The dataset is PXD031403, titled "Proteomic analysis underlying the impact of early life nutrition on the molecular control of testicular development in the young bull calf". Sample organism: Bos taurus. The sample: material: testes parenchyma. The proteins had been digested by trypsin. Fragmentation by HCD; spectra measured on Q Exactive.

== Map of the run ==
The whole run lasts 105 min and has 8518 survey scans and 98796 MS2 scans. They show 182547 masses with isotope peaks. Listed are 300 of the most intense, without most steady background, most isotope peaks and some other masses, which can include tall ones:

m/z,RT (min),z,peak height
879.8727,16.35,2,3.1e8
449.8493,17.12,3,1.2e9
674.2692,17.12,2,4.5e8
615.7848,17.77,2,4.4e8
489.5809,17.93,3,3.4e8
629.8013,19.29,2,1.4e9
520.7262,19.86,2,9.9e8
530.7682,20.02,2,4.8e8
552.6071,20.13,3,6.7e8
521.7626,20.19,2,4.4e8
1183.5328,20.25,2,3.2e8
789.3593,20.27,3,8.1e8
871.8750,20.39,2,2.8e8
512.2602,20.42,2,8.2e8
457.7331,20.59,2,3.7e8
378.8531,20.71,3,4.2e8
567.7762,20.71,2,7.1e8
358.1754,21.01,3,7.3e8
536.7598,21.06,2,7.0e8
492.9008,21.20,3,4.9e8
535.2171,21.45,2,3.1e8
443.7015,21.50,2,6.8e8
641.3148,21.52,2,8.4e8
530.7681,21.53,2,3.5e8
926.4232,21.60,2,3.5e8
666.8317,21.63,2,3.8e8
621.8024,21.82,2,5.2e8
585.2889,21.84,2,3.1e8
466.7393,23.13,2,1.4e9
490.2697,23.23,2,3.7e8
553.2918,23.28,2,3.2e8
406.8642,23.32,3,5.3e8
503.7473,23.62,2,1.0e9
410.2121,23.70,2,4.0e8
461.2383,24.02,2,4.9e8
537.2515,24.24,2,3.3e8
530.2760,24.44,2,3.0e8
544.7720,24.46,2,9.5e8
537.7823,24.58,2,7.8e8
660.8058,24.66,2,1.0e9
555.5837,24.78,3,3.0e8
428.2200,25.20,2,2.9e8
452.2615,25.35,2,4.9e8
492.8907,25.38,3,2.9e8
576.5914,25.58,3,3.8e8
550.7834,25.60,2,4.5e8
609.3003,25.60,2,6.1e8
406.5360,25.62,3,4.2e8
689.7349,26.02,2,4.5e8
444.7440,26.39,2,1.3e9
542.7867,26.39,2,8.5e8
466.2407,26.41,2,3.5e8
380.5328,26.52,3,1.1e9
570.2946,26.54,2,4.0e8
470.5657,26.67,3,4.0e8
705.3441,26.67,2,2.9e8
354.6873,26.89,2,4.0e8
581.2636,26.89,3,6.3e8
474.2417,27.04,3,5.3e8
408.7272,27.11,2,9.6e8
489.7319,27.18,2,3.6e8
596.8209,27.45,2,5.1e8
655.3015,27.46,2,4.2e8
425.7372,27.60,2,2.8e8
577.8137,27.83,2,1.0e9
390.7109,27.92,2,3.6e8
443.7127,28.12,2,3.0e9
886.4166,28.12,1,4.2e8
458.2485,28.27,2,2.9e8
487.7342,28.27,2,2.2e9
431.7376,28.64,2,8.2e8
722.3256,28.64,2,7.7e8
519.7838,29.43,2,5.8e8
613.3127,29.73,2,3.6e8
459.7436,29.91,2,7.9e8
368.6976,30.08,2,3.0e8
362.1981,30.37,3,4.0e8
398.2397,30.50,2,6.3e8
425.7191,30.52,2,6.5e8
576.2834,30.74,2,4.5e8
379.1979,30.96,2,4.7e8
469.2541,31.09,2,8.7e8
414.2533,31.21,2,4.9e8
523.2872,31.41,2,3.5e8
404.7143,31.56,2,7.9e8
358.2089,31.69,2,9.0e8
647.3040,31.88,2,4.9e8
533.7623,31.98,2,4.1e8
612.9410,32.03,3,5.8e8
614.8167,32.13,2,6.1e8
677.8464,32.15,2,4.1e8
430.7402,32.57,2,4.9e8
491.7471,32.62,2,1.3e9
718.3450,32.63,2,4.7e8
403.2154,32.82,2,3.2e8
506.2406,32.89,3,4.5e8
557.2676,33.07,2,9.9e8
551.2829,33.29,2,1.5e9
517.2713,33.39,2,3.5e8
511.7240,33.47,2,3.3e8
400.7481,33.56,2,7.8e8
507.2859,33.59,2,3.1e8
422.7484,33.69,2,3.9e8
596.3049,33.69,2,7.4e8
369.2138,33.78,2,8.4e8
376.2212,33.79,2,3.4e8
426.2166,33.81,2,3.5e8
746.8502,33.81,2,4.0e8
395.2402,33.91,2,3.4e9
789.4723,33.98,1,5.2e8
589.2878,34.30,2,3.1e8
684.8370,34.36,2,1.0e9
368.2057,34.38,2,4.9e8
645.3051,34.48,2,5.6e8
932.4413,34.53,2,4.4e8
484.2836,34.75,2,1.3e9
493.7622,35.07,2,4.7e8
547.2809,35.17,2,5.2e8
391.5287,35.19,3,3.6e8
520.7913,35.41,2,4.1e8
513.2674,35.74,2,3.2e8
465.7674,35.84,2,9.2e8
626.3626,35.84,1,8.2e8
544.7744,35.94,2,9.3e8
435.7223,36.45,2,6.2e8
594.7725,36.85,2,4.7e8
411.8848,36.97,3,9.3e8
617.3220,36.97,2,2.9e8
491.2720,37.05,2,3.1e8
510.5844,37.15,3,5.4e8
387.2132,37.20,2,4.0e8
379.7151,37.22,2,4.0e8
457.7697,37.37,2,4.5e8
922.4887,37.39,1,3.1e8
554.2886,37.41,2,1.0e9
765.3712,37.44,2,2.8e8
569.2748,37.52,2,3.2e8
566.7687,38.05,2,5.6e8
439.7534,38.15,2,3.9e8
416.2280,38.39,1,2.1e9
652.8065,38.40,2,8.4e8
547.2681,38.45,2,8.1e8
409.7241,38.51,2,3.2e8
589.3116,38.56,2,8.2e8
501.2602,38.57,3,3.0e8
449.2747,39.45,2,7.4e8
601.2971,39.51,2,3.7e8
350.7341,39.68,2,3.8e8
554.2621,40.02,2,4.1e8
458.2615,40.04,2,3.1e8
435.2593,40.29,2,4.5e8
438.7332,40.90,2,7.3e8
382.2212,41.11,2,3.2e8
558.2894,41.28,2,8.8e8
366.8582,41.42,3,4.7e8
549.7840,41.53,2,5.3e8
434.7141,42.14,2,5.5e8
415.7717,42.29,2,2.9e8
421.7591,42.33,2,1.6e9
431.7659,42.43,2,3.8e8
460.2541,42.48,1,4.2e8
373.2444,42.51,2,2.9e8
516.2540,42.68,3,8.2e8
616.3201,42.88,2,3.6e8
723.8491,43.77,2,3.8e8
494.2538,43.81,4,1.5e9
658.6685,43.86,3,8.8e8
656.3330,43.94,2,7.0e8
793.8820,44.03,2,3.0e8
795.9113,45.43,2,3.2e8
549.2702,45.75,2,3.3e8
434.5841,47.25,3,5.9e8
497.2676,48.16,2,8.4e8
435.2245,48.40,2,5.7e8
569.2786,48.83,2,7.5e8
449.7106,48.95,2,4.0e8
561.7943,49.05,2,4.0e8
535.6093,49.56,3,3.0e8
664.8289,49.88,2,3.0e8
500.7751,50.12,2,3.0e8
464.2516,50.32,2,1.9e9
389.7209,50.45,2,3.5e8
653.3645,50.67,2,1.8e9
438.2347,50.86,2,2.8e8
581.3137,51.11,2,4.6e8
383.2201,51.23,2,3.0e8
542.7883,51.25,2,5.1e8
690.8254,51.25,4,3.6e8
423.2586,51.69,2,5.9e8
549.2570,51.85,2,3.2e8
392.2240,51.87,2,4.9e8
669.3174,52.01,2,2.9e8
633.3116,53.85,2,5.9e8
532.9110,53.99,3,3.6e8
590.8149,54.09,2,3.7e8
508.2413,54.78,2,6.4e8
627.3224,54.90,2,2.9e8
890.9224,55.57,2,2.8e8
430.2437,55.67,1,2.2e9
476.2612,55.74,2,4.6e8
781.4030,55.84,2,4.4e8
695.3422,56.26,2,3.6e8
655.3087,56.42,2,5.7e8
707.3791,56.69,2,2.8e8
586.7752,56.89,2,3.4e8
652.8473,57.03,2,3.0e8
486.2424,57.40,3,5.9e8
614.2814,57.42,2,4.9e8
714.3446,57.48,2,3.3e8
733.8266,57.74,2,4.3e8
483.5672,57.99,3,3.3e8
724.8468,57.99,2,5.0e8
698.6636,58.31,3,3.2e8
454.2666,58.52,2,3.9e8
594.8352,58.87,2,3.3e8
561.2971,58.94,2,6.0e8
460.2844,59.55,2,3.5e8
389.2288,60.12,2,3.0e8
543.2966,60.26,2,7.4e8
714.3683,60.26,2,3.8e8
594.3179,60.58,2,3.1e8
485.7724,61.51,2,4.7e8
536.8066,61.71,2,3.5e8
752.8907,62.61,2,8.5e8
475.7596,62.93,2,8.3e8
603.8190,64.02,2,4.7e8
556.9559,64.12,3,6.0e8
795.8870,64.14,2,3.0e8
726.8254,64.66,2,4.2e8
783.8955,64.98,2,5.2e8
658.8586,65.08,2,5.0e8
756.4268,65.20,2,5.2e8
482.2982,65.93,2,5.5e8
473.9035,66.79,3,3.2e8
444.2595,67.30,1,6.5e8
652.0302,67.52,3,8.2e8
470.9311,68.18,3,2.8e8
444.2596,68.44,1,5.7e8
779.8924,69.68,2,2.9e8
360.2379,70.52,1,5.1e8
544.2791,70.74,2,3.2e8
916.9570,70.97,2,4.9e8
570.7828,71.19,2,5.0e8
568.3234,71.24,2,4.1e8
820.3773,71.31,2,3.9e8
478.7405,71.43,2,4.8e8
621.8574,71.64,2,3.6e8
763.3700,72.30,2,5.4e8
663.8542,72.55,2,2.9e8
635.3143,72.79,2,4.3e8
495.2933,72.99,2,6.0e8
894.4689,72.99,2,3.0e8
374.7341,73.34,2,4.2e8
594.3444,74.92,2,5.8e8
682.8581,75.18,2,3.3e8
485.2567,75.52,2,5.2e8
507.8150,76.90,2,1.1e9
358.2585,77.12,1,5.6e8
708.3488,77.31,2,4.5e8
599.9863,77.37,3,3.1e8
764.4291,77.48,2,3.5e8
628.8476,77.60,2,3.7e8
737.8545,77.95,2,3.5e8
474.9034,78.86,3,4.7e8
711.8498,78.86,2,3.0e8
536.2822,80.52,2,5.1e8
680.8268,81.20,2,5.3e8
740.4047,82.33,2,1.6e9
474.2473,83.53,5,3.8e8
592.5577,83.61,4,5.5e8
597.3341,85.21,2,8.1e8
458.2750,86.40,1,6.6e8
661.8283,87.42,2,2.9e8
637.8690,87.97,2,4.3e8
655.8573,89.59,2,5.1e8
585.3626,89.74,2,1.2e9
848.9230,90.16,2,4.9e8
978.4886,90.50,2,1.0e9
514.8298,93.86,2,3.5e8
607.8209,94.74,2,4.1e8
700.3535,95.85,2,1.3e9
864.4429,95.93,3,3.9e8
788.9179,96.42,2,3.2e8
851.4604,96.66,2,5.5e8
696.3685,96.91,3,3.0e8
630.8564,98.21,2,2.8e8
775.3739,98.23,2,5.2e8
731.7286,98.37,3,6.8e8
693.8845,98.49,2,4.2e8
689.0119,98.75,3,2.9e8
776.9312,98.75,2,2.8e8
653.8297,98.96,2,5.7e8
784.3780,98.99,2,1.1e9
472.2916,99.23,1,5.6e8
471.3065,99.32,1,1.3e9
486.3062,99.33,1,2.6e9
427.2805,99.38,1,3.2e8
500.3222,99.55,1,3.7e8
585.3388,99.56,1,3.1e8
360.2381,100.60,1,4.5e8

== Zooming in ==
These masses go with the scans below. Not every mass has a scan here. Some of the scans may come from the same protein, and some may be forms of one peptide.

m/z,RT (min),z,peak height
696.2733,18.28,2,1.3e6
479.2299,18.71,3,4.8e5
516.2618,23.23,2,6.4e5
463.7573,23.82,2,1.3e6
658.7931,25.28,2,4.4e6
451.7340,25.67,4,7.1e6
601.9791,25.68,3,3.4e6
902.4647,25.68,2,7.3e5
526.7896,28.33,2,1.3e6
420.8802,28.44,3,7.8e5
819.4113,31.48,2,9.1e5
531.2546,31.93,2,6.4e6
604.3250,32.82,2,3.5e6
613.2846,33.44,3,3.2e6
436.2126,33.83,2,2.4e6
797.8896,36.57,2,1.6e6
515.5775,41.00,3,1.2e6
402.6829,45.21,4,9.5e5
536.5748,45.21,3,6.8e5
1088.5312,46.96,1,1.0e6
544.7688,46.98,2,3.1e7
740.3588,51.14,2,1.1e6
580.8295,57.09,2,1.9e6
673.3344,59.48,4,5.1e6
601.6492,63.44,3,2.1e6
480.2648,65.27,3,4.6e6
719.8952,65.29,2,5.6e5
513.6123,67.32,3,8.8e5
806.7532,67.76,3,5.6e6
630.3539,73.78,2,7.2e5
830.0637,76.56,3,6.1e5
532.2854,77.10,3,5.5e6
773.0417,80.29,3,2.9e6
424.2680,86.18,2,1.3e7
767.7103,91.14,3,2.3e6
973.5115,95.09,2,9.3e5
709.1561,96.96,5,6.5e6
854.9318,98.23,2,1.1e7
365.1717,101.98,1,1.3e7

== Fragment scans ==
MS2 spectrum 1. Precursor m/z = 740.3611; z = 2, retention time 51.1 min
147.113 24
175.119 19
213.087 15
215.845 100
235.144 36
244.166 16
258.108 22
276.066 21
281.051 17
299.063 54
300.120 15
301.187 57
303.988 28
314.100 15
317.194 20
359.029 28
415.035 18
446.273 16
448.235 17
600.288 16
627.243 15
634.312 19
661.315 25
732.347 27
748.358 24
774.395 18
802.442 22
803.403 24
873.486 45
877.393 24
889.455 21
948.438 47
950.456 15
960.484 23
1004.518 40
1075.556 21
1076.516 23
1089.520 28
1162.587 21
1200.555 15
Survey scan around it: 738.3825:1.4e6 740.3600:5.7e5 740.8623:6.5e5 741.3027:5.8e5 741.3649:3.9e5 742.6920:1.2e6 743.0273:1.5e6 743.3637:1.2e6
Top candidate: STESAMAEQVALSR (very high)
From: a variant or close relative of Glucose-6-phosphate 1-dehydrogenase (G6PD, A0AAA9SCJ6)
Assigned peaks: 873.486 y8 | 1004.518 y9 | 802.442 y7 | 1075.556 y10 | 1162.587 y11 | 175.119 y1 | 446.273 y4 | 300.120 b3-H2O | 1200.555 b12-H2O
Likely also present: DC(+57.02)EQAENWMAAR (2+), giving 276.066 b2 | 317.194 y3 | 448.235 y4 | 634.312 y5 | 748.358 y6 | 877.393 y7 | 948.438 y8

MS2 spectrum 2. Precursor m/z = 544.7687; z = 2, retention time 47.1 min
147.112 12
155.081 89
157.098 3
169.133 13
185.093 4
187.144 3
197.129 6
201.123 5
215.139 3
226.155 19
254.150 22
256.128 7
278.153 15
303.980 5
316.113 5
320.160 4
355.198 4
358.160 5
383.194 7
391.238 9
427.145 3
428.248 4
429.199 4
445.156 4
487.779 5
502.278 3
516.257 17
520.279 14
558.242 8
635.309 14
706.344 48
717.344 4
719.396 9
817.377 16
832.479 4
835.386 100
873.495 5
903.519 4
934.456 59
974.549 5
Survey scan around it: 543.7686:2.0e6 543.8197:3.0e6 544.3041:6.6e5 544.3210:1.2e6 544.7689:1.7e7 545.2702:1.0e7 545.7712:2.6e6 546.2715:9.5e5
Top candidate: GPVEADELMK (very high)
From: Glucose-6-phosphate 1-dehydrogenase (G6PD, A0AAA9SCJ6)
Assigned peaks: 835.386 y7 | 155.081 b2 | 934.456 y8 | 706.344 y6 | 254.150 b3 | 226.155 a3 | 516.257 y9^2 | 817.377 y7-H2O | 278.153 y2 | 635.309 y5 | 520.279 y4 | 169.133 int(PV-CO) | 147.112 y1 | 391.238 y3 | 383.194 b4 | 197.129 int(PV) | 316.113 int(EAD) | 358.160 int(DEL) | 355.198 a4 | 429.199 int(ADEL) | 445.156 int(EADE)

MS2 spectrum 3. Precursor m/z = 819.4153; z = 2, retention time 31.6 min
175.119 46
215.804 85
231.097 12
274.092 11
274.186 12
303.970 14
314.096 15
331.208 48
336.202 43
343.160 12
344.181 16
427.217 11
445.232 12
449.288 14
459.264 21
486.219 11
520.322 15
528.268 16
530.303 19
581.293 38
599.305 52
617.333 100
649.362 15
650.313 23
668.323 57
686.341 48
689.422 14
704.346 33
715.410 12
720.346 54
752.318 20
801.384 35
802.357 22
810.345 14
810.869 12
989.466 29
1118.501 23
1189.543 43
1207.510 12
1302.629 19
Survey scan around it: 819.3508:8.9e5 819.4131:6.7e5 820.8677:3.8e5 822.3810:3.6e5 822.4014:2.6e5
Top candidate: VVHLAEGGAESDQAVR (high)
From: Protein FAM234A (FAM234A, Q2HJE5)
Assigned peaks: 720.346 y14^2 | 175.119 y1 | 1189.543 y12 | 336.202 b3 | 989.466 y10 | 1118.501 y11 | 1302.629 y13 | 649.362 b6 | 520.322 b5 | 449.288 b4 | 274.186 y2

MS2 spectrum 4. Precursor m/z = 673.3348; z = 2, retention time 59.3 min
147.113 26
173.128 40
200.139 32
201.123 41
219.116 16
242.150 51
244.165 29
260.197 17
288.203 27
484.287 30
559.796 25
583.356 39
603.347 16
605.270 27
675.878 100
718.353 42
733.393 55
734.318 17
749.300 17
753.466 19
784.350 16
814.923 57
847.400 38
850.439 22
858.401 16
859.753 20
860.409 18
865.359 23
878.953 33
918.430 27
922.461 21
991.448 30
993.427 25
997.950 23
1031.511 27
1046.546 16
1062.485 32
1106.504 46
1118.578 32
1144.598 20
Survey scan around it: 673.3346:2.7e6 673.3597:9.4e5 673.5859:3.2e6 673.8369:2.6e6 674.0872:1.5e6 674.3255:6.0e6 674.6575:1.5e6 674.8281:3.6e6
Top candidate: DPSSQEVLSDLR (high)
From: U3 small nucleolar RNA-associated protein 14 homolog A (UTP14A, Q3T0Q8)
Assigned peaks: 288.203 y2 | 603.347 y5 | 1046.546 y9
Likely also present: IFRDGEESGAYDGPRTADGIVSHLK (4+), giving 147.113 y1 | 260.197 y2 | 484.287 y4 | 583.356 y5 | 718.353 b6 | 753.466 y7 | 847.400 b7 | 991.448 b9 | 1062.485 b10

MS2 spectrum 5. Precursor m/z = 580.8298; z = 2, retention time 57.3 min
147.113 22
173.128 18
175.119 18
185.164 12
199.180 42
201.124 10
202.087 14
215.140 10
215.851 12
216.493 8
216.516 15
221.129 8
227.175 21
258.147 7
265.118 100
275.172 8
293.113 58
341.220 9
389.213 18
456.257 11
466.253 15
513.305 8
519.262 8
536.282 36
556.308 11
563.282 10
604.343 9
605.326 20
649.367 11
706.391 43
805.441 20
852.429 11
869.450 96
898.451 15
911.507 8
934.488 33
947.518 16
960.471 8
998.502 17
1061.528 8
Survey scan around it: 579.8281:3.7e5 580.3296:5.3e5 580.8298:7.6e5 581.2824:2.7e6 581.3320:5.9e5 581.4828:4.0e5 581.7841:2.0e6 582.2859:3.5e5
Top candidate: LLESISSLNGK (high)
From: U3 small nucleolar RNA-associated protein 14 homolog A (UTP14A, Q3T0Q8)
Assigned peaks: 199.180 a2 | 934.488 y9 | 147.113 y1 | 227.175 b2 | 805.441 y8 | 605.326 y6
Likely also present: YEYGIFNQK (2+), giving 275.172 y2 | 293.113 b2 | 389.213 y3 | 536.282 y4 | 649.367 y5 | 706.391 y6 | 869.450 y7

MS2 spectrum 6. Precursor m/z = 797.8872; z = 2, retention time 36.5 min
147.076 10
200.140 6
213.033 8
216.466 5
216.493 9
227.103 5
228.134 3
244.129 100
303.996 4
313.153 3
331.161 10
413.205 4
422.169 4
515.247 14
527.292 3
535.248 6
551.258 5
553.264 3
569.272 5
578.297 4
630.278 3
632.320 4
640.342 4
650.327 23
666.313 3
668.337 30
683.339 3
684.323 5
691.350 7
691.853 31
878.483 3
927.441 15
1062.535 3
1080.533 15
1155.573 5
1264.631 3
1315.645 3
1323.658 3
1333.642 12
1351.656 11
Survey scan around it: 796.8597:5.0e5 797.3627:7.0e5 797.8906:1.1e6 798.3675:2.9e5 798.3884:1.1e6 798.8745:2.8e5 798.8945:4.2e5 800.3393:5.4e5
Top candidate: ATAHSTVPLSDPSSPQ (very high)
From: MAGE domain-containing protein (MAGEB1, G5E5F7)
Assigned peaks: 244.129 b3 | 668.337 b7 | 650.327 b7-H2O | 927.441 y9 | 1080.533 b11 | 515.247 y5 | 1333.642 b14-H2O | 1351.656 b14 | 331.161 y3 | 147.076 y1 | 551.258 b6-H2O | 569.272 b6 | 227.103 y2-NH3 | 640.342 a7 | 413.205 int(PLSD) | 878.483 b9 | 630.278 y6 | 313.153 y3-H2O | 1264.631 b13 | 1062.535 b11-H2O | 1323.658 a14

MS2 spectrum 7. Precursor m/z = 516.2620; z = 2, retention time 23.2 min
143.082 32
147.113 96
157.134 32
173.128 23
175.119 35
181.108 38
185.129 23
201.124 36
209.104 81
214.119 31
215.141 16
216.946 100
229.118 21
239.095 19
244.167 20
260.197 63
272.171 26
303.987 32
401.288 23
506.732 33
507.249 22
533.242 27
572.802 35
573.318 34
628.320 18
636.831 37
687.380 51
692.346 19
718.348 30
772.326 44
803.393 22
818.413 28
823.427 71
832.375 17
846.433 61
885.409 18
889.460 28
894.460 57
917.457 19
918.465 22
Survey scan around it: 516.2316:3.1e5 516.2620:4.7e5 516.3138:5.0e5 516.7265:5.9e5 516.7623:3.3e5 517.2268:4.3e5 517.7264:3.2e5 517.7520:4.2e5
Top candidate: HAYSPSEIK (very high)
From: Hexosaminidase D (HEXD, A6QNR0)
Assigned peaks: 147.113 y1 | 209.104 b2 | 823.427 y7 | 260.197 y2 | 894.460 y8 | 772.326 b7 | 181.108 a2 | 573.318 y5 | 885.409 b8

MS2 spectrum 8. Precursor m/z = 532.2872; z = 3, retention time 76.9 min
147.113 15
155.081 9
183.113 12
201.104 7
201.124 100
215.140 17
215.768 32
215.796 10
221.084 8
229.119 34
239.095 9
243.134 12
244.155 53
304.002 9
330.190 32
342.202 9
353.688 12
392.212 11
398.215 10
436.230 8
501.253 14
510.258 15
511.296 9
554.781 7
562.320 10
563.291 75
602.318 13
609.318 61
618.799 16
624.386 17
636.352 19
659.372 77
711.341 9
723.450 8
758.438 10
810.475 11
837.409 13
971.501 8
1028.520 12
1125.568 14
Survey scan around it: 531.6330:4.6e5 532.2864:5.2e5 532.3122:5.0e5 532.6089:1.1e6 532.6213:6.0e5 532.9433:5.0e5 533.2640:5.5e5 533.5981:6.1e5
Top candidate: IHLMNPMVPGLTGSK (very high)
From: Tyrosine--tRNA ligase, cytoplasmic (YARS1, Q29465)
Assigned peaks: 659.372 y7 | 609.318 b5 | 330.190 y7^2 | 147.113 y1 | 837.409 b7 | 602.318 b11^2 | 353.688 b6^2 | 392.212 y4 | 758.438 y8 | 562.320 y6

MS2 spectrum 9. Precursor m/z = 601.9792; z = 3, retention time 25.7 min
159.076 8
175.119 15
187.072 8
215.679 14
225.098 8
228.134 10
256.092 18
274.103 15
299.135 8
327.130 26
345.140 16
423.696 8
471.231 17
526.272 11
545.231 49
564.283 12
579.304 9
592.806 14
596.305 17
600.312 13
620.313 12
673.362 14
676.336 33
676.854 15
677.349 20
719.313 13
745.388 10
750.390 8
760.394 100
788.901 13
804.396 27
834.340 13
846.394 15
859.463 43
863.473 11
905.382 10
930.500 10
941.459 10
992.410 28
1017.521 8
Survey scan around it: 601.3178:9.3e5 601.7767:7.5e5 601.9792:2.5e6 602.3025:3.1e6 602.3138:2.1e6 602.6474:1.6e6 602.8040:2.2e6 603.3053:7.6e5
Top candidate: LNSHINALHQGTQTNR (very high)
From: Glucose-6-phosphate 1-dehydrogenase (G6PD, A0AAA9SCJ6)
Assigned peaks: 676.336 y6 | 804.396 y7 | 677.349 y12^2 13C | 596.305 precursor-NH3^3 | 471.231 y8^2 | 676.854 y12^2 | 175.119 y1 | 788.901 y14^2 | 564.283 y15^3 | 620.313 y11^2 | 863.473 b8 | 526.272 y14^3 | 941.459 y8 | 228.134 b2 | 745.388 y13^2 | 750.390 b7

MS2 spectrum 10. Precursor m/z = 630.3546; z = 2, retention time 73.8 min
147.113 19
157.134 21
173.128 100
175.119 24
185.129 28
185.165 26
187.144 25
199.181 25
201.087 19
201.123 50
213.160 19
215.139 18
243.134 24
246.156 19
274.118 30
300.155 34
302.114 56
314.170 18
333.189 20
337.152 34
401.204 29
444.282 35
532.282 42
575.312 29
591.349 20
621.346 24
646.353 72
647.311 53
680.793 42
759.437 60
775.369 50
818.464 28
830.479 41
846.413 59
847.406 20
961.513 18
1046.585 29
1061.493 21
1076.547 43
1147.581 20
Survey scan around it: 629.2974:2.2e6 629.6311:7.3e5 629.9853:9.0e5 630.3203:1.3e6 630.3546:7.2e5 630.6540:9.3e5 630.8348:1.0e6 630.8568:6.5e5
Top candidate: QAEQLVFPLSK (low) or IEASLRERER at M+1 (very low)
From: U3 small nucleolar RNA-associated protein 14 homolog A (UTP14A, Q3T0Q8), if the peptide is right
Assigned peaks, taking the likeliest candidate: 444.282 y4 | 621.346 precursor-H2O^2 | 591.349 y5 | 147.113 y1

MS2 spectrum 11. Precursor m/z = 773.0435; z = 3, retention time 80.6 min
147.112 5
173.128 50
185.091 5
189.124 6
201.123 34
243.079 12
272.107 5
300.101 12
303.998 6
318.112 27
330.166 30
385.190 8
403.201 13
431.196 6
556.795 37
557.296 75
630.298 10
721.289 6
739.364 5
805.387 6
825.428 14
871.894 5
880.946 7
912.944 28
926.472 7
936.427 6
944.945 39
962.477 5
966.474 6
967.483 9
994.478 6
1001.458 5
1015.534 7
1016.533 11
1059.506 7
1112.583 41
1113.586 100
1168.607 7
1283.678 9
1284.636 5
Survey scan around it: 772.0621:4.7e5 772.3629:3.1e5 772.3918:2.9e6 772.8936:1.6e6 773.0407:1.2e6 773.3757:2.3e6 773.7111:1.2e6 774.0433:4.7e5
Top candidate: TVEVPM(+15.99)M(+15.99)TLDLETPYFRDK (high)
From: Serpin A3-5 (SERPINA3-5, A2I7N1)
Assigned peaks: 173.128 a2 | 944.945 y15^2 | 201.123 b2 | 330.166 b3 | 912.944 y15-CH4SO^2 | 825.428 y6 | 926.472 y7 | 1168.607 y9 | 994.478 y16^2 | 721.289 int(PM(+15.99)M(+15.99)TLD) | 936.427 y15-NH3^2 | 739.364 y18^3 | 962.477 y16-CH4SO^2 | 147.112 y1
Likely also present: EMGLPPETEAILDK (2+), giving 318.112 b3 | 431.196 b4 | 1015.534 y9 | 1112.583 y10

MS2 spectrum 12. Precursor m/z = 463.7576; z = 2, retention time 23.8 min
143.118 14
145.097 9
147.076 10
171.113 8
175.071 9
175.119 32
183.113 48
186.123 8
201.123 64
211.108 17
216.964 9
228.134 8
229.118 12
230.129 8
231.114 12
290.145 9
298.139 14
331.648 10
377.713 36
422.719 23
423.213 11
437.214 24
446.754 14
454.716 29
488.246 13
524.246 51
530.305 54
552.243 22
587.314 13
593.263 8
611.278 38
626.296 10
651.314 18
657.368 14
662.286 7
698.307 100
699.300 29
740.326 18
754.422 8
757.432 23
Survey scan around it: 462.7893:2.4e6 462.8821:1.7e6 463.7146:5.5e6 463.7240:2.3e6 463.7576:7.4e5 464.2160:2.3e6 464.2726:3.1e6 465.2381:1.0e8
Top candidate: TAPGASPGLR (high)
From: LEM domain-containing protein 2 (LEMD2, E1B828)
Assigned peaks: 377.713 y8^2 | 175.119 y1 | 657.368 y7 | 145.097 a2 | 754.422 y8

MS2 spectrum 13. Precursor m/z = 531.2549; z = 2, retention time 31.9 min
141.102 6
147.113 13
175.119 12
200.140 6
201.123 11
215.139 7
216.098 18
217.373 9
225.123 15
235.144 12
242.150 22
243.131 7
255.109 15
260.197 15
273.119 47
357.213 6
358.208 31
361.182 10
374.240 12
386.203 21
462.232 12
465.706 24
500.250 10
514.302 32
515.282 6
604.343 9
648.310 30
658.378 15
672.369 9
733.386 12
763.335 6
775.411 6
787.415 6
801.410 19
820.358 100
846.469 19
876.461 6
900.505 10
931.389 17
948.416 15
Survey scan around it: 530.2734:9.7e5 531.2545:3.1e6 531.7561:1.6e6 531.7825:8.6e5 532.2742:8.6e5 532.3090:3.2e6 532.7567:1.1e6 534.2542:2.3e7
Top candidate: IQGDWTGER (very high)
From: Inositol polyphosphate 5-phosphatase OCRL (OCRL, A0A3Q1N3L2)
Assigned peaks: 820.358 y7 | 648.310 y5 | 465.706 y8-H2O^2 | 242.150 b2 | 931.389 y8-NH3 | 225.123 b2-NH3 | 948.416 y8 | 175.119 y1 | 462.232 y4 | 361.182 y3 | 763.335 y6

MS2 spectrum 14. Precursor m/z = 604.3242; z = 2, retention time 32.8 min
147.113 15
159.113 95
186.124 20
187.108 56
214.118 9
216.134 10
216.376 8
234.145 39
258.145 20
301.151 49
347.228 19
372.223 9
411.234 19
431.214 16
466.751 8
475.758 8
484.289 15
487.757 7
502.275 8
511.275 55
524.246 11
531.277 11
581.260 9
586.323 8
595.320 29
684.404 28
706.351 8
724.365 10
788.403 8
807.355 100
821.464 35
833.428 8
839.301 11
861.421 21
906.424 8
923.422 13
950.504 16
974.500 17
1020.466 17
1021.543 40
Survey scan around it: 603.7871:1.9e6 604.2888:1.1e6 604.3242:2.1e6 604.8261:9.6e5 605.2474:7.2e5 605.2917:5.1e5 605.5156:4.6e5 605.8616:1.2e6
Top candidate: none found
Seems to contain ions of: SVNVPESSEMK (2+), giving 147.113 y1 | 187.108 b2 | 301.151 b3 | 581.260 y5 | 807.355 y7 | 906.424 y8 | 1020.466 y9

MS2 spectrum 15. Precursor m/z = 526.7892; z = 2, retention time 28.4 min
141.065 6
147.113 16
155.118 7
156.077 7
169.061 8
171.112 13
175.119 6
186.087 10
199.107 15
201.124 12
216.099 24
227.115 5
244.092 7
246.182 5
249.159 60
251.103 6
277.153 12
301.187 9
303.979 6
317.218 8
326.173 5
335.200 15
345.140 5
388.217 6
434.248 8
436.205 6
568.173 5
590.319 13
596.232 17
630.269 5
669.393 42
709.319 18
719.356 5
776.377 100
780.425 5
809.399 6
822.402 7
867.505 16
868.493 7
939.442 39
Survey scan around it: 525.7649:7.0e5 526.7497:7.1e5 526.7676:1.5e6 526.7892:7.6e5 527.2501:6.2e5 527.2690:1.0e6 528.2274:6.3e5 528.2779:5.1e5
Top candidate: ANPTPLASPGK (very high)
From: Rab11 family-interacting protein 5 (RAB11FIP5, E1BNE5)
Assigned peaks: 669.393 y7 | 147.113 y1 | 335.200 y7^2 | 186.087 b2 | 301.187 y3 | 169.061 b2-NH3 | 434.248 y9^2 | 388.217 y4
Likely also present: IYGESADAVK (2+), giving 246.182 y2 | 277.153 b2 | 317.218 y3 | 719.356 y7 | 776.377 y8 | 939.442 y9

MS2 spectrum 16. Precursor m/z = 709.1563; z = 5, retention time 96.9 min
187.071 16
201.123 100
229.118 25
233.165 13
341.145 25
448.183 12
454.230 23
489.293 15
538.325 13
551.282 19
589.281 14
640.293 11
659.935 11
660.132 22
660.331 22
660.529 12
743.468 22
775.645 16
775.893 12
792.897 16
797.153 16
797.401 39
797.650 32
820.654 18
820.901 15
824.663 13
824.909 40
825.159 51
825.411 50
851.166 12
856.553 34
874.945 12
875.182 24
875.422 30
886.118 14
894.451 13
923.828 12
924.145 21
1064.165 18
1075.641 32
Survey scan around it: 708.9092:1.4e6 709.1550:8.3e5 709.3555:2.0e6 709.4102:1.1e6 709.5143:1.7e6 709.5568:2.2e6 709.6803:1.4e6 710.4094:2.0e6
Top candidate: DLQSSNQLSNHIASLFHEDQIYRIDHYLGK (low)
From: Glucose-6-phosphate 1-dehydrogenase (G6PD, A0AAA9SCJ6), if the peptide is right
Assigned peaks: 201.123 a2 | 825.411 y13^2 | 229.118 b2 | 660.331 b12-H2O^2 | 886.118 y22^3

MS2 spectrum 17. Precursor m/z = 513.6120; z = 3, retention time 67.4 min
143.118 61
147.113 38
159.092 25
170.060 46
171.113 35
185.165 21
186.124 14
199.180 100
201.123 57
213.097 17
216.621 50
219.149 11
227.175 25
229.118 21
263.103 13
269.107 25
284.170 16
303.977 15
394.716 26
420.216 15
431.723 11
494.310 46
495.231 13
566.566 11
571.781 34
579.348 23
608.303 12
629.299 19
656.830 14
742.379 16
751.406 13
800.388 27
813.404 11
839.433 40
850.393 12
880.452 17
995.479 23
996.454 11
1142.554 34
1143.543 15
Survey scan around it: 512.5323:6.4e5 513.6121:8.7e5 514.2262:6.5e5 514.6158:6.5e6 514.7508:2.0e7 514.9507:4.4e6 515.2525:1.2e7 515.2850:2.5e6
Top candidate: LIAVFDEQEPLHK (very high)
From: Partitioning defective 3 homolog B (PARD3B, A0AAA9TQ53)
Assigned peaks: 199.180 a2 | 494.310 y4 | 147.113 y1 | 1142.554 b10 | 571.781 y9^2 | 227.175 b2 | 995.479 y8 | 880.452 y7 | 284.170 y2 | 656.830 y11^2 | 751.406 y6 | 431.723 y7-H2O^2

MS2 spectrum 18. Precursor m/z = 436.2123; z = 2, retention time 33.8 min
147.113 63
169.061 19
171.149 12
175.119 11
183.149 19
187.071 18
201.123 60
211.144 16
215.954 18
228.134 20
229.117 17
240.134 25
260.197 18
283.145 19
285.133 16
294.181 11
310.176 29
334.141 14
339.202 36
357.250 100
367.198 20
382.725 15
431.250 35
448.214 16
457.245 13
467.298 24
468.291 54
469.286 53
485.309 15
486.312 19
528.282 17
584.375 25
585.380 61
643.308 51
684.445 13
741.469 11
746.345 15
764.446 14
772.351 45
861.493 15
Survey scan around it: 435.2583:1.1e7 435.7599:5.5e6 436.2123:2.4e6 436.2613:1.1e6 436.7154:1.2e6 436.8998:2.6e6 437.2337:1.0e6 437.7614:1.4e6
Top candidate: VEDAFYK (very high)
From: Mitochondrial transcription rescue factor 1 (MTRES1, F6PVN0)
Assigned peaks: 147.113 y1 | 201.123 a2 | 643.308 y5 | 772.351 y6 | 310.176 y2 | 528.282 y4 | 229.117 b2 | 334.141 int(DAF) | 457.245 y3

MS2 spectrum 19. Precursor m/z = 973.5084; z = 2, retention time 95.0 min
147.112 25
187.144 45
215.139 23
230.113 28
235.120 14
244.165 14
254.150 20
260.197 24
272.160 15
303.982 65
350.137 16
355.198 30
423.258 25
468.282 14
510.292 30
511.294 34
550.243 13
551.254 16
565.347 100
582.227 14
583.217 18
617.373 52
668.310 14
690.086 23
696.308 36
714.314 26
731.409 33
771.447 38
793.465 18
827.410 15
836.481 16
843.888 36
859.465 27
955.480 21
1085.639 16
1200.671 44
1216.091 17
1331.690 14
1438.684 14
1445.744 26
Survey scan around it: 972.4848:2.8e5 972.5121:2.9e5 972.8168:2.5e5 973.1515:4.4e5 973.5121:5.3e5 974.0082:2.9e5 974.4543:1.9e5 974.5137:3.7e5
Top candidate: TISAQNMDILQNPLM(+15.99)IK (very high)
From: Alpha-N-acetylgalactosaminidase (NAGA, Q58DH9)
Assigned peaks: 617.373 y5 | 187.144 a2 | 1200.671 y10 | 731.409 y6 | 355.198 b4-H2O | 859.465 y7 | 1445.744 y12 | 147.112 y1 | 260.197 y2 | 215.139 b2 | 254.150 int(ISA-H2O) | 1085.639 y9 | 272.160 int(ISA) | 1331.690 y11

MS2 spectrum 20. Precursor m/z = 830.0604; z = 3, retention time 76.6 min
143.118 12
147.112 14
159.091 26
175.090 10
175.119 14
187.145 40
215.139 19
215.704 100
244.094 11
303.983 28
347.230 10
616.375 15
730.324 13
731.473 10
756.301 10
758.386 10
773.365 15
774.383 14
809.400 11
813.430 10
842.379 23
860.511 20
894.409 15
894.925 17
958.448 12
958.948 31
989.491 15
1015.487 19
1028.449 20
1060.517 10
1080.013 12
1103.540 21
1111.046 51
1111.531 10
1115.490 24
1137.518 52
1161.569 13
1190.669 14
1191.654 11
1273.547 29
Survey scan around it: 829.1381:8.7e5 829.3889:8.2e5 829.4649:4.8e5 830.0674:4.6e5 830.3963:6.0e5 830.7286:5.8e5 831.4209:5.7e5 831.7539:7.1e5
Top candidate: no reliable match

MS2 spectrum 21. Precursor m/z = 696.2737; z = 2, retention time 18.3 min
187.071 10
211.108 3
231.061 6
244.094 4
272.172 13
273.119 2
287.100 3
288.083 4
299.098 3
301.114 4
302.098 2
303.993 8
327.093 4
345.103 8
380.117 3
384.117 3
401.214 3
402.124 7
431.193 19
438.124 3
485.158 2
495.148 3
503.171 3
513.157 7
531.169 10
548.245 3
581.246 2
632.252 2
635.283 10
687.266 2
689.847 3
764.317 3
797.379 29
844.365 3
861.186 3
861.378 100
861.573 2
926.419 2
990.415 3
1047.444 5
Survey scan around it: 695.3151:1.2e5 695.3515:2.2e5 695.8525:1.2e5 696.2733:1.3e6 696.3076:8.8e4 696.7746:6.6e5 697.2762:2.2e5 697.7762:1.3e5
Top candidate: DDGGGEPESM(+15.99)EPR (very high)
From: Serpin family D member 1 (SERPIND1, F6R4P6)
Assigned peaks: 861.378 y7 | 797.379 y7-CH4SO | 431.193 y7^2 | 272.172 y2 | 531.169 b6 | 187.071 int(GE) | 635.283 y5 | 345.103 b4 | 513.157 b6-H2O | 402.124 b5 | 231.061 b2 | 1047.444 y9 | 244.094 int(GGE) | 327.093 b4-H2O | 288.083 b3 | 301.114 int(GGGE) | 384.117 b5-H2O | 503.171 a6 | 401.214 y3 | 990.415 y8 | 764.317 y6 | 287.100 int(DGGG) | 548.245 y4 | 581.246 y11^2 | 687.266 precursor-H2O^2 | 926.419 y8-CH4SO

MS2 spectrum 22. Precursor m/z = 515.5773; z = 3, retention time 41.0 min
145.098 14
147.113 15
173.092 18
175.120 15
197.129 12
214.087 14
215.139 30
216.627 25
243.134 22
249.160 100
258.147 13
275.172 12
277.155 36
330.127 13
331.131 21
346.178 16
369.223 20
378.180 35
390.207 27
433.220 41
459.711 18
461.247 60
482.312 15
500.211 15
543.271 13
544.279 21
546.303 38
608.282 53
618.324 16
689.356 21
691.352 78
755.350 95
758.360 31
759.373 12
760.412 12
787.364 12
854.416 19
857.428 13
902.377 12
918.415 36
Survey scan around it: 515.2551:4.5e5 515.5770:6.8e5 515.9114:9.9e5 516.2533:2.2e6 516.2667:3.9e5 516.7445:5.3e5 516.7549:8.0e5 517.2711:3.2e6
Top candidate: RFEIPDEDHC(+57.02)VK (high)
From: Inositol polyphosphate 5-phosphatase OCRL (OCRL, A0A3Q1N3L2)
Assigned peaks: 433.220 b3 | 546.303 b4 | 500.211 y8^2 | 147.113 y1 | 543.271 y4 | 902.377 y7
Likely also present: IYFM(+15.99)AGASR (2+), giving 175.120 y1 | 277.155 b2 | 390.207 y4 | 461.247 y5 | 608.282 y6 | 755.350 y7 | 918.415 y8

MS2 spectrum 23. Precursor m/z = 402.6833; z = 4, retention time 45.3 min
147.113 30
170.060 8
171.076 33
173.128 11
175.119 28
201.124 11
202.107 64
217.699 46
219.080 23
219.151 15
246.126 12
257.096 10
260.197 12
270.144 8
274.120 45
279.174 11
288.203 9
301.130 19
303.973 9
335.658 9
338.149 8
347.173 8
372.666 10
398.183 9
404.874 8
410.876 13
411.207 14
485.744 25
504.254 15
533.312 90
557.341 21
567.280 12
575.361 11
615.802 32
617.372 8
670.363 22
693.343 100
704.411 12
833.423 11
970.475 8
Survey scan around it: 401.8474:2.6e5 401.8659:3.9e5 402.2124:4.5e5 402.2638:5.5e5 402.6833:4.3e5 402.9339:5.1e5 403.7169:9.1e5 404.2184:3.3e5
Top candidate: MDMPYHYHSSLAR (very high)
From: Alpha-N-acetylgalactosaminidase (NAGA, Q58DH9)
Assigned peaks: 533.312 y5 | 615.802 y10^2 | 175.119 y1 | 485.744 y8^2 | 219.080 a2 | 670.363 y6 | 411.207 y10^3 13C | 410.876 y10^3 | 567.280 y9^2 | 833.423 y7 | 398.183 precursor-H2O^4 | 970.475 y8

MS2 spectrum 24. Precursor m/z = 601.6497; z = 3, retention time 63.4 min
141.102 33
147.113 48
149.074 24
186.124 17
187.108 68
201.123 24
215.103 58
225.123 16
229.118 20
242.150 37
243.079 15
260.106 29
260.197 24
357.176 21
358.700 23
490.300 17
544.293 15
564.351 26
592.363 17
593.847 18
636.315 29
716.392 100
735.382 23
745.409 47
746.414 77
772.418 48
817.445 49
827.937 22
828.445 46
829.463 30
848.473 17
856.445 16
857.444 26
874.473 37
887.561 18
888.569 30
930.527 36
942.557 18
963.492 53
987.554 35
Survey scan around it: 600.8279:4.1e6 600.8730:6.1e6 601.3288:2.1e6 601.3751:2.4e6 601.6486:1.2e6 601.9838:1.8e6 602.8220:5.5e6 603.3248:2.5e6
Top candidate: MQDLEAK(+57.02)LTPETLTR (low)
From: Serpin A3-5 (SERPINA3-5, A2I7N1) (or a close relative), if the peptide is right
Assigned peaks: 716.392 y6 | 817.445 y7 | 772.418 y13^2 | 930.527 y8 | 260.106 b2 | 358.700 y6^2 | 827.937 y14-NH3^2 | 357.176 int(QDL) | 593.847 y10^2 | 490.300 y4 | 186.124 y3-H2O^2 | 243.079 b2-NH3

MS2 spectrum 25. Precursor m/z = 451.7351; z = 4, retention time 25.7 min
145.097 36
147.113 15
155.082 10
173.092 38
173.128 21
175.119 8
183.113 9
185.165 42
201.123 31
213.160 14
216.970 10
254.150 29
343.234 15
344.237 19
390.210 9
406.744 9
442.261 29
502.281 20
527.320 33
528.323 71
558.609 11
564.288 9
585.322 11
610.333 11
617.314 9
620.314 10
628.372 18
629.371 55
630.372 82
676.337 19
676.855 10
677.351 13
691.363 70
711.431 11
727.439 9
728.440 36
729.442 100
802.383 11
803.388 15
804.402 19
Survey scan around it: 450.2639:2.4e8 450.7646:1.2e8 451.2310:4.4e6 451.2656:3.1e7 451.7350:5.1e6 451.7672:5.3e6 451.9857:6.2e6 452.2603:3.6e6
Same neutral mass as scan 9, at another charge and at about the same time. Recurring here: scan 9's y1, y6, y7, y11^2, y12^2 and y15^3.
Top candidate: LNSHINALHQGTQTNR (high)
From: Glucose-6-phosphate 1-dehydrogenase (G6PD, A0AAA9SCJ6)
Assigned peaks: 804.402 y7 | 676.337 y6 | 677.351 y12^2 13C | 676.855 y12^2 | 620.314 y11^2 | 390.210 y3 | 564.288 y15^3 | 175.119 y1

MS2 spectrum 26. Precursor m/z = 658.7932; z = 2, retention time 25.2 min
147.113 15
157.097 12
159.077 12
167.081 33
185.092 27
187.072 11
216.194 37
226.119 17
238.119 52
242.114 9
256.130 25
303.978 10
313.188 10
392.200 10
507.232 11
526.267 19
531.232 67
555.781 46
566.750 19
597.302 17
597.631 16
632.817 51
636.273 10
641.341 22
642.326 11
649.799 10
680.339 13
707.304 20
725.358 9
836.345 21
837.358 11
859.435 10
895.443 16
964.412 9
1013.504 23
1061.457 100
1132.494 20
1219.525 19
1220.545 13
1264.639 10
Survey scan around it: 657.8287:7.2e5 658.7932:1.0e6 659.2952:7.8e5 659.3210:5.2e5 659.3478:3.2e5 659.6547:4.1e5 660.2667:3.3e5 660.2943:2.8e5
Top candidate: PSAPQEAEDNMK (very high)
From: LEM domain-containing protein 2 (LEMD2, E1B828)
Assigned peaks: 1061.457 y9 | 531.232 y9^2 | 238.119 b3-H2O | 167.081 b2-H2O | 185.092 b2 | 256.130 b3 | 836.345 y7 | 1132.494 y10 | 707.304 y6 | 566.750 y10^2 | 1219.525 y11 | 226.119 int(PQ) | 147.113 y1 | 157.097 a2 | 159.077 int(SA) | 636.273 y5 | 392.200 y3 | 964.412 y8

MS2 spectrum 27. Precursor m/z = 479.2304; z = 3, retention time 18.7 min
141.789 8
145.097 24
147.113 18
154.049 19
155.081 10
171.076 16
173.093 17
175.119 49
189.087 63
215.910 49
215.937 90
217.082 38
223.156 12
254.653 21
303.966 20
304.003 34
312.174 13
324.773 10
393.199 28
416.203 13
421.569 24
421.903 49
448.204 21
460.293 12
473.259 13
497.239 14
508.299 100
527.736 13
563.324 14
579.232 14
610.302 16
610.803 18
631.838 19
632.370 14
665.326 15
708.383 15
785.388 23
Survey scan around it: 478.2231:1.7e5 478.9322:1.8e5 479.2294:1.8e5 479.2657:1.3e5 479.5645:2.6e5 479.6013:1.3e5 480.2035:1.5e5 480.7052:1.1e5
Top candidate: SELNHM(+15.99)AEPVHR (moderate)
From: U3 small nucleolar RNA-associated protein 14 homolog A (UTP14A, Q3T0Q8), if the peptide is right
Assigned peaks: 508.299 y4 | 189.087 a2 | 175.119 y1 | 217.082 b2 | 254.653 y4^2 | 610.803 y10^2 13C | 610.302 y10^2 | 708.383 y6 | 312.174 y2

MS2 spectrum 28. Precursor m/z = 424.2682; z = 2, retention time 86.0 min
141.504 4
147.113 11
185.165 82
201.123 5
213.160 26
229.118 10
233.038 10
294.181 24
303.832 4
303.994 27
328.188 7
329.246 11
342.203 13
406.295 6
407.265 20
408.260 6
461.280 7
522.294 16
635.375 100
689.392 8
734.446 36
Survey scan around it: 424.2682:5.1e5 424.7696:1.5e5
Top candidate: IVIDLFK (high)
From: Serpin family D member 1 (SERPIND1, F6R4P6)
Assigned peaks: 635.375 y5 | 185.165 a2 | 734.446 y6 | 213.160 b2 | 294.181 y2 | 407.265 y3 | 522.294 y4 | 342.203 int(IDL) | 147.113 y1 | 229.118 int(ID) | 328.188 int(VID) | 201.123 int(ID-CO)

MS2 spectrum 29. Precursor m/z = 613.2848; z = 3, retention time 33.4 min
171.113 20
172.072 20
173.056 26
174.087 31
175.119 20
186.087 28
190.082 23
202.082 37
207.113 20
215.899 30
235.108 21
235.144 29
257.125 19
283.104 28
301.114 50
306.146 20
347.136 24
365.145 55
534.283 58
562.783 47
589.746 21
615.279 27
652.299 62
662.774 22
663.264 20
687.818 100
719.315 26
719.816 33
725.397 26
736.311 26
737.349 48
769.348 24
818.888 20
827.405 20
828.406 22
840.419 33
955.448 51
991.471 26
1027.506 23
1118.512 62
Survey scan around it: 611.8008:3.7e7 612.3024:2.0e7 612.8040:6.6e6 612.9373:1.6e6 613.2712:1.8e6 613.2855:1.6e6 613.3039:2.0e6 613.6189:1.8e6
Top candidate: NSYVAGQYDDTASYKR (very high)
From: Glucose-6-phosphate 1-dehydrogenase (G6PD, A0AAA9SCJ6)
Assigned peaks: 687.818 y12^2 | 652.299 y11^2 | 1118.512 y9 | 365.145 b3 | 955.448 y8 | 737.349 y13^2 | 202.082 b2 | 840.419 y7 | 174.087 a2 | 186.087 int(GQ) | 615.279 y10-NH3^2 | 725.397 y6 | 347.136 b3-H2O | 175.119 y1 | 171.113 int(VA) | 818.888 y14^2 | 257.125 int(AGQ)

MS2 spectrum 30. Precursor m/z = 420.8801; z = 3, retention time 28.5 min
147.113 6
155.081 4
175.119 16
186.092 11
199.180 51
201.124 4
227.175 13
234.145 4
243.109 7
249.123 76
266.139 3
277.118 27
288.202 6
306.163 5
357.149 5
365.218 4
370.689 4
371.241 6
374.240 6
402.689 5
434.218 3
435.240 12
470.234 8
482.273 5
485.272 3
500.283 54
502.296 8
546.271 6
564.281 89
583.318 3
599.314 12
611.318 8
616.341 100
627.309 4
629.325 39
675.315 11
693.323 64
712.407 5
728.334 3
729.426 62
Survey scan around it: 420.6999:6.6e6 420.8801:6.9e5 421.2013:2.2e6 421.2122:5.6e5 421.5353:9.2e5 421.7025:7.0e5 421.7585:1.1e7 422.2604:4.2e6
Top candidate: GPVEADELM(+15.99)KR (low)
From: Glucose-6-phosphate 1-dehydrogenase (G6PD, A0AAA9SCJ6), if the peptide is right
Assigned peaks: 175.119 y1 | 155.081 b2

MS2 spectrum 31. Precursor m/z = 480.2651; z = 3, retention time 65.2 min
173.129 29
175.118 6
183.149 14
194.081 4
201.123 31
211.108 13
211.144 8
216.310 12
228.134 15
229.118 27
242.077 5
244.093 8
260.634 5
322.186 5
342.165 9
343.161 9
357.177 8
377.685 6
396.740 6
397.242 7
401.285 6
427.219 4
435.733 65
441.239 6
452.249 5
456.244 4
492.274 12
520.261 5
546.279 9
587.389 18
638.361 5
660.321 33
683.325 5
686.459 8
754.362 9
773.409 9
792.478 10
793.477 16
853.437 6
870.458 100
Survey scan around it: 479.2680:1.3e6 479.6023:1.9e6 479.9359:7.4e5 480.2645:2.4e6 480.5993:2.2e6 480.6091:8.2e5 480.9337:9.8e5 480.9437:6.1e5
Top candidate: VQDIIPINSHFR (very high)
From: Inositol polyphosphate 5-phosphatase OCRL (OCRL, A0A3Q1N3L2)
Assigned peaks: 870.458 y7 | 435.733 y7^2 | 660.321 y5 | 201.123 int(DI-CO) | 229.118 int(DI) | 228.134 b2 | 183.149 int(IP-CO) | 211.108 b2-NH3 | 492.274 y8^2 | 773.409 y6 | 546.279 y4 | 343.161 b3 | 211.144 int(IP) | 357.177 int(QDI) | 244.093 int(QD) | 175.118 y1 | 853.437 y7-NH3 | 441.239 y3-H2O | 322.186 y2 | 427.219 y7-NH3^2 | 456.244 b4
Likely also present: RHPEYAVSVLLR (3+), giving 401.285 y3 | 520.261 b4 | 587.389 y5 | 683.325 b5 | 686.459 y6 | 754.362 b6

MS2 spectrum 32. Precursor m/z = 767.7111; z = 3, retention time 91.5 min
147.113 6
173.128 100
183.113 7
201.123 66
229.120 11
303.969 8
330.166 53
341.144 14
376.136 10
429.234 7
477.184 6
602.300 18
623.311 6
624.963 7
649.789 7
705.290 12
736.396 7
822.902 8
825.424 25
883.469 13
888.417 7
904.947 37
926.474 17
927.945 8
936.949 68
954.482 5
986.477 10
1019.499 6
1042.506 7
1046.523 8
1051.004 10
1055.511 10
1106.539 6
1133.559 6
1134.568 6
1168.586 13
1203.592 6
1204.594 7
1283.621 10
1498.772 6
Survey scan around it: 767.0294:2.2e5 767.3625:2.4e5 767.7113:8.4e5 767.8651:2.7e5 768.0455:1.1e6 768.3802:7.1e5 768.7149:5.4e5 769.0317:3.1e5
Relative to scan 11, this peptide measures about 16.00 Da lighter. Shared peaks include that scan's b2, b3, y1, y6, y7 and y9. Shifted by that mass, divided by the ion's charge: scan 11's y15^2 to 936.949, y16^2 to 986.477.
Top candidate: TVEVPMM(+15.99)TLDLETPYFRDK (high) or TVEVPM(+15.99)MTLDLETPYFRDK (very low)
From: Serpin A3-5 (SERPINA3-5, A2I7N1)
Assigned peaks, taking the likeliest candidate: 173.128 a2 | 936.949 y15^2 | 201.123 b2 | 330.166 b3 | 904.947 y15-CH4SO^2 | 825.424 y6 | 926.474 y7 | 1168.586 y9 | 705.290 int(PMM(+15.99)TLD) | 229.120 int(VE) | 986.477 y16^2 | 1051.004 y17^2 | 1283.621 y10 | 1055.511 y8 | 376.136 int(PMM(+15.99)) | 822.902 y13^2 | 927.945 y15-H2O^2 | 429.234 b4 | 888.417 y14^2 | 183.113 b2-H2O | 147.113 y1 | 477.184 int(PMM(+15.99)T) | 954.482 y16-CH4SO^2

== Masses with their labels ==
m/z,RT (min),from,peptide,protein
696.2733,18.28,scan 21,DDGGGEPESM(+15.99)EPR,SERPIND1
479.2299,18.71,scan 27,SELNHM(+15.99)AEPVHR (uncertain),"UTP14A, if the peptide is right"
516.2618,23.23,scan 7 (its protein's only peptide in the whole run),HAYSPSEIK,HEXD (rests on one peptide)
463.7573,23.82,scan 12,TAPGASPGLR,LEMD2
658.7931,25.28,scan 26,PSAPQEAEDNMK,LEMD2
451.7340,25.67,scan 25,LNSHINALHQGTQTNR,G6PD
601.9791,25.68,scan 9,LNSHINALHQGTQTNR,G6PD
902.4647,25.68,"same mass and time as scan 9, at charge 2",LNSHINALHQGTQTNR,G6PD
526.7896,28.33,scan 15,ANPTPLASPGK,RAB11FIP5
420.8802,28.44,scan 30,GPVEADELM(+15.99)KR (only a guess),"G6PD, if the peptide is right"
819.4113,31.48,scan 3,VVHLAEGGAESDQAVR,FAM234A
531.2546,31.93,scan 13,IQGDWTGER,OCRL
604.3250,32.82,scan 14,not assigned,-
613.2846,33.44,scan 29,NSYVAGQYDDTASYKR,G6PD
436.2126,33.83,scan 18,VEDAFYK,MTRES1
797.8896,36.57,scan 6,ATAHSTVPLSDPSSPQ,MAGEB1
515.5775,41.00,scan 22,RFEIPDEDHC(+57.02)VK,OCRL
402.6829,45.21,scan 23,MDMPYHYHSSLAR,NAGA
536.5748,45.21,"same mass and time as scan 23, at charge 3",MDMPYHYHSSLAR,NAGA
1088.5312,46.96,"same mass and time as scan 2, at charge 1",GPVEADELMK,G6PD
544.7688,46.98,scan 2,GPVEADELMK,G6PD
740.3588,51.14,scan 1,STESAMAEQVALSR,a variant or close relative of G6PD
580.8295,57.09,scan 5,LLESISSLNGK,UTP14A
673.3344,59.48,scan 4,DPSSQEVLSDLR,UTP14A
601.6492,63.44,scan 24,MQDLEAK(+57.02)LTPETLTR (only a guess),"SERPINA3-5 (or a close relative), if the peptide is right"
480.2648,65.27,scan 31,VQDIIPINSHFR,OCRL
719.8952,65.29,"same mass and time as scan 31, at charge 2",VQDIIPINSHFR,OCRL
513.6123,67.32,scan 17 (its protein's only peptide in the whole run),LIAVFDEQEPLHK,PARD3B (rests on one peptide)
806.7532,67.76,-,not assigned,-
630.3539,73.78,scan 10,QAEQLVFPLSK (only a guess),"UTP14A, if the peptide is right"
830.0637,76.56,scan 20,not assigned,-
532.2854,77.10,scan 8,IHLMNPMVPGLTGSK,YARS1
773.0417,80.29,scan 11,TVEVPM(+15.99)M(+15.99)TLDLETPYFRDK,SERPINA3-5
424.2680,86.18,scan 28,IVIDLFK,SERPIND1
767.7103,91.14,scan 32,TVEVPMM(+15.99)TLDLETPYFRDK (site uncertain),SERPINA3-5
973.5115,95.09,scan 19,TISAQNMDILQNPLM(+15.99)IK,NAGA
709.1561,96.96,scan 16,DLQSSNQLSNHIASLFHEDQIYRIDHYLGK (uncertain),"G6PD, if the peptide is right"
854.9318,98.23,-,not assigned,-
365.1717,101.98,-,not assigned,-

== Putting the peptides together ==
- Scans 1, 2, 9, 25 and 29: 4 peptides of Glucose-6-phosphate 1-dehydrogenase (G6PD, A0AAA9SCJ6) or of its close relatives. Scans 16 and 30 may belong here too.
- Scans 4 and 5: 2 peptides of U3 small nucleolar RNA-associated protein 14 homolog A (UTP14A, Q3T0Q8). These scans cover residues 47-57 and 450-461 of its 770 residues. Scans 10 and 27 may belong here too.
- Scans 12 and 26: 2 peptides of LEM domain-containing protein 2 (LEMD2, E1B828). These scans cover residues 143-152 and 228-239 of its 495 residues.
- Scans 13, 22 and 31: 3 peptides of Inositol polyphosphate 5-phosphatase OCRL (OCRL, A0A3Q1N3L2). These scans cover residues 49-60 and 83-103 of its 864 residues.
- Scans 19 and 23: 2 peptides of Alpha-N-acetylgalactosaminidase (NAGA, Q58DH9). These scans cover residues 288-304 and 345-357 of its 411 residues.
- Scans 21 and 28: 2 peptides of Serpin family D member 1 (SERPIND1, F6R4P6). These scans cover residues 98-110 and 499-505 of its 566 residues.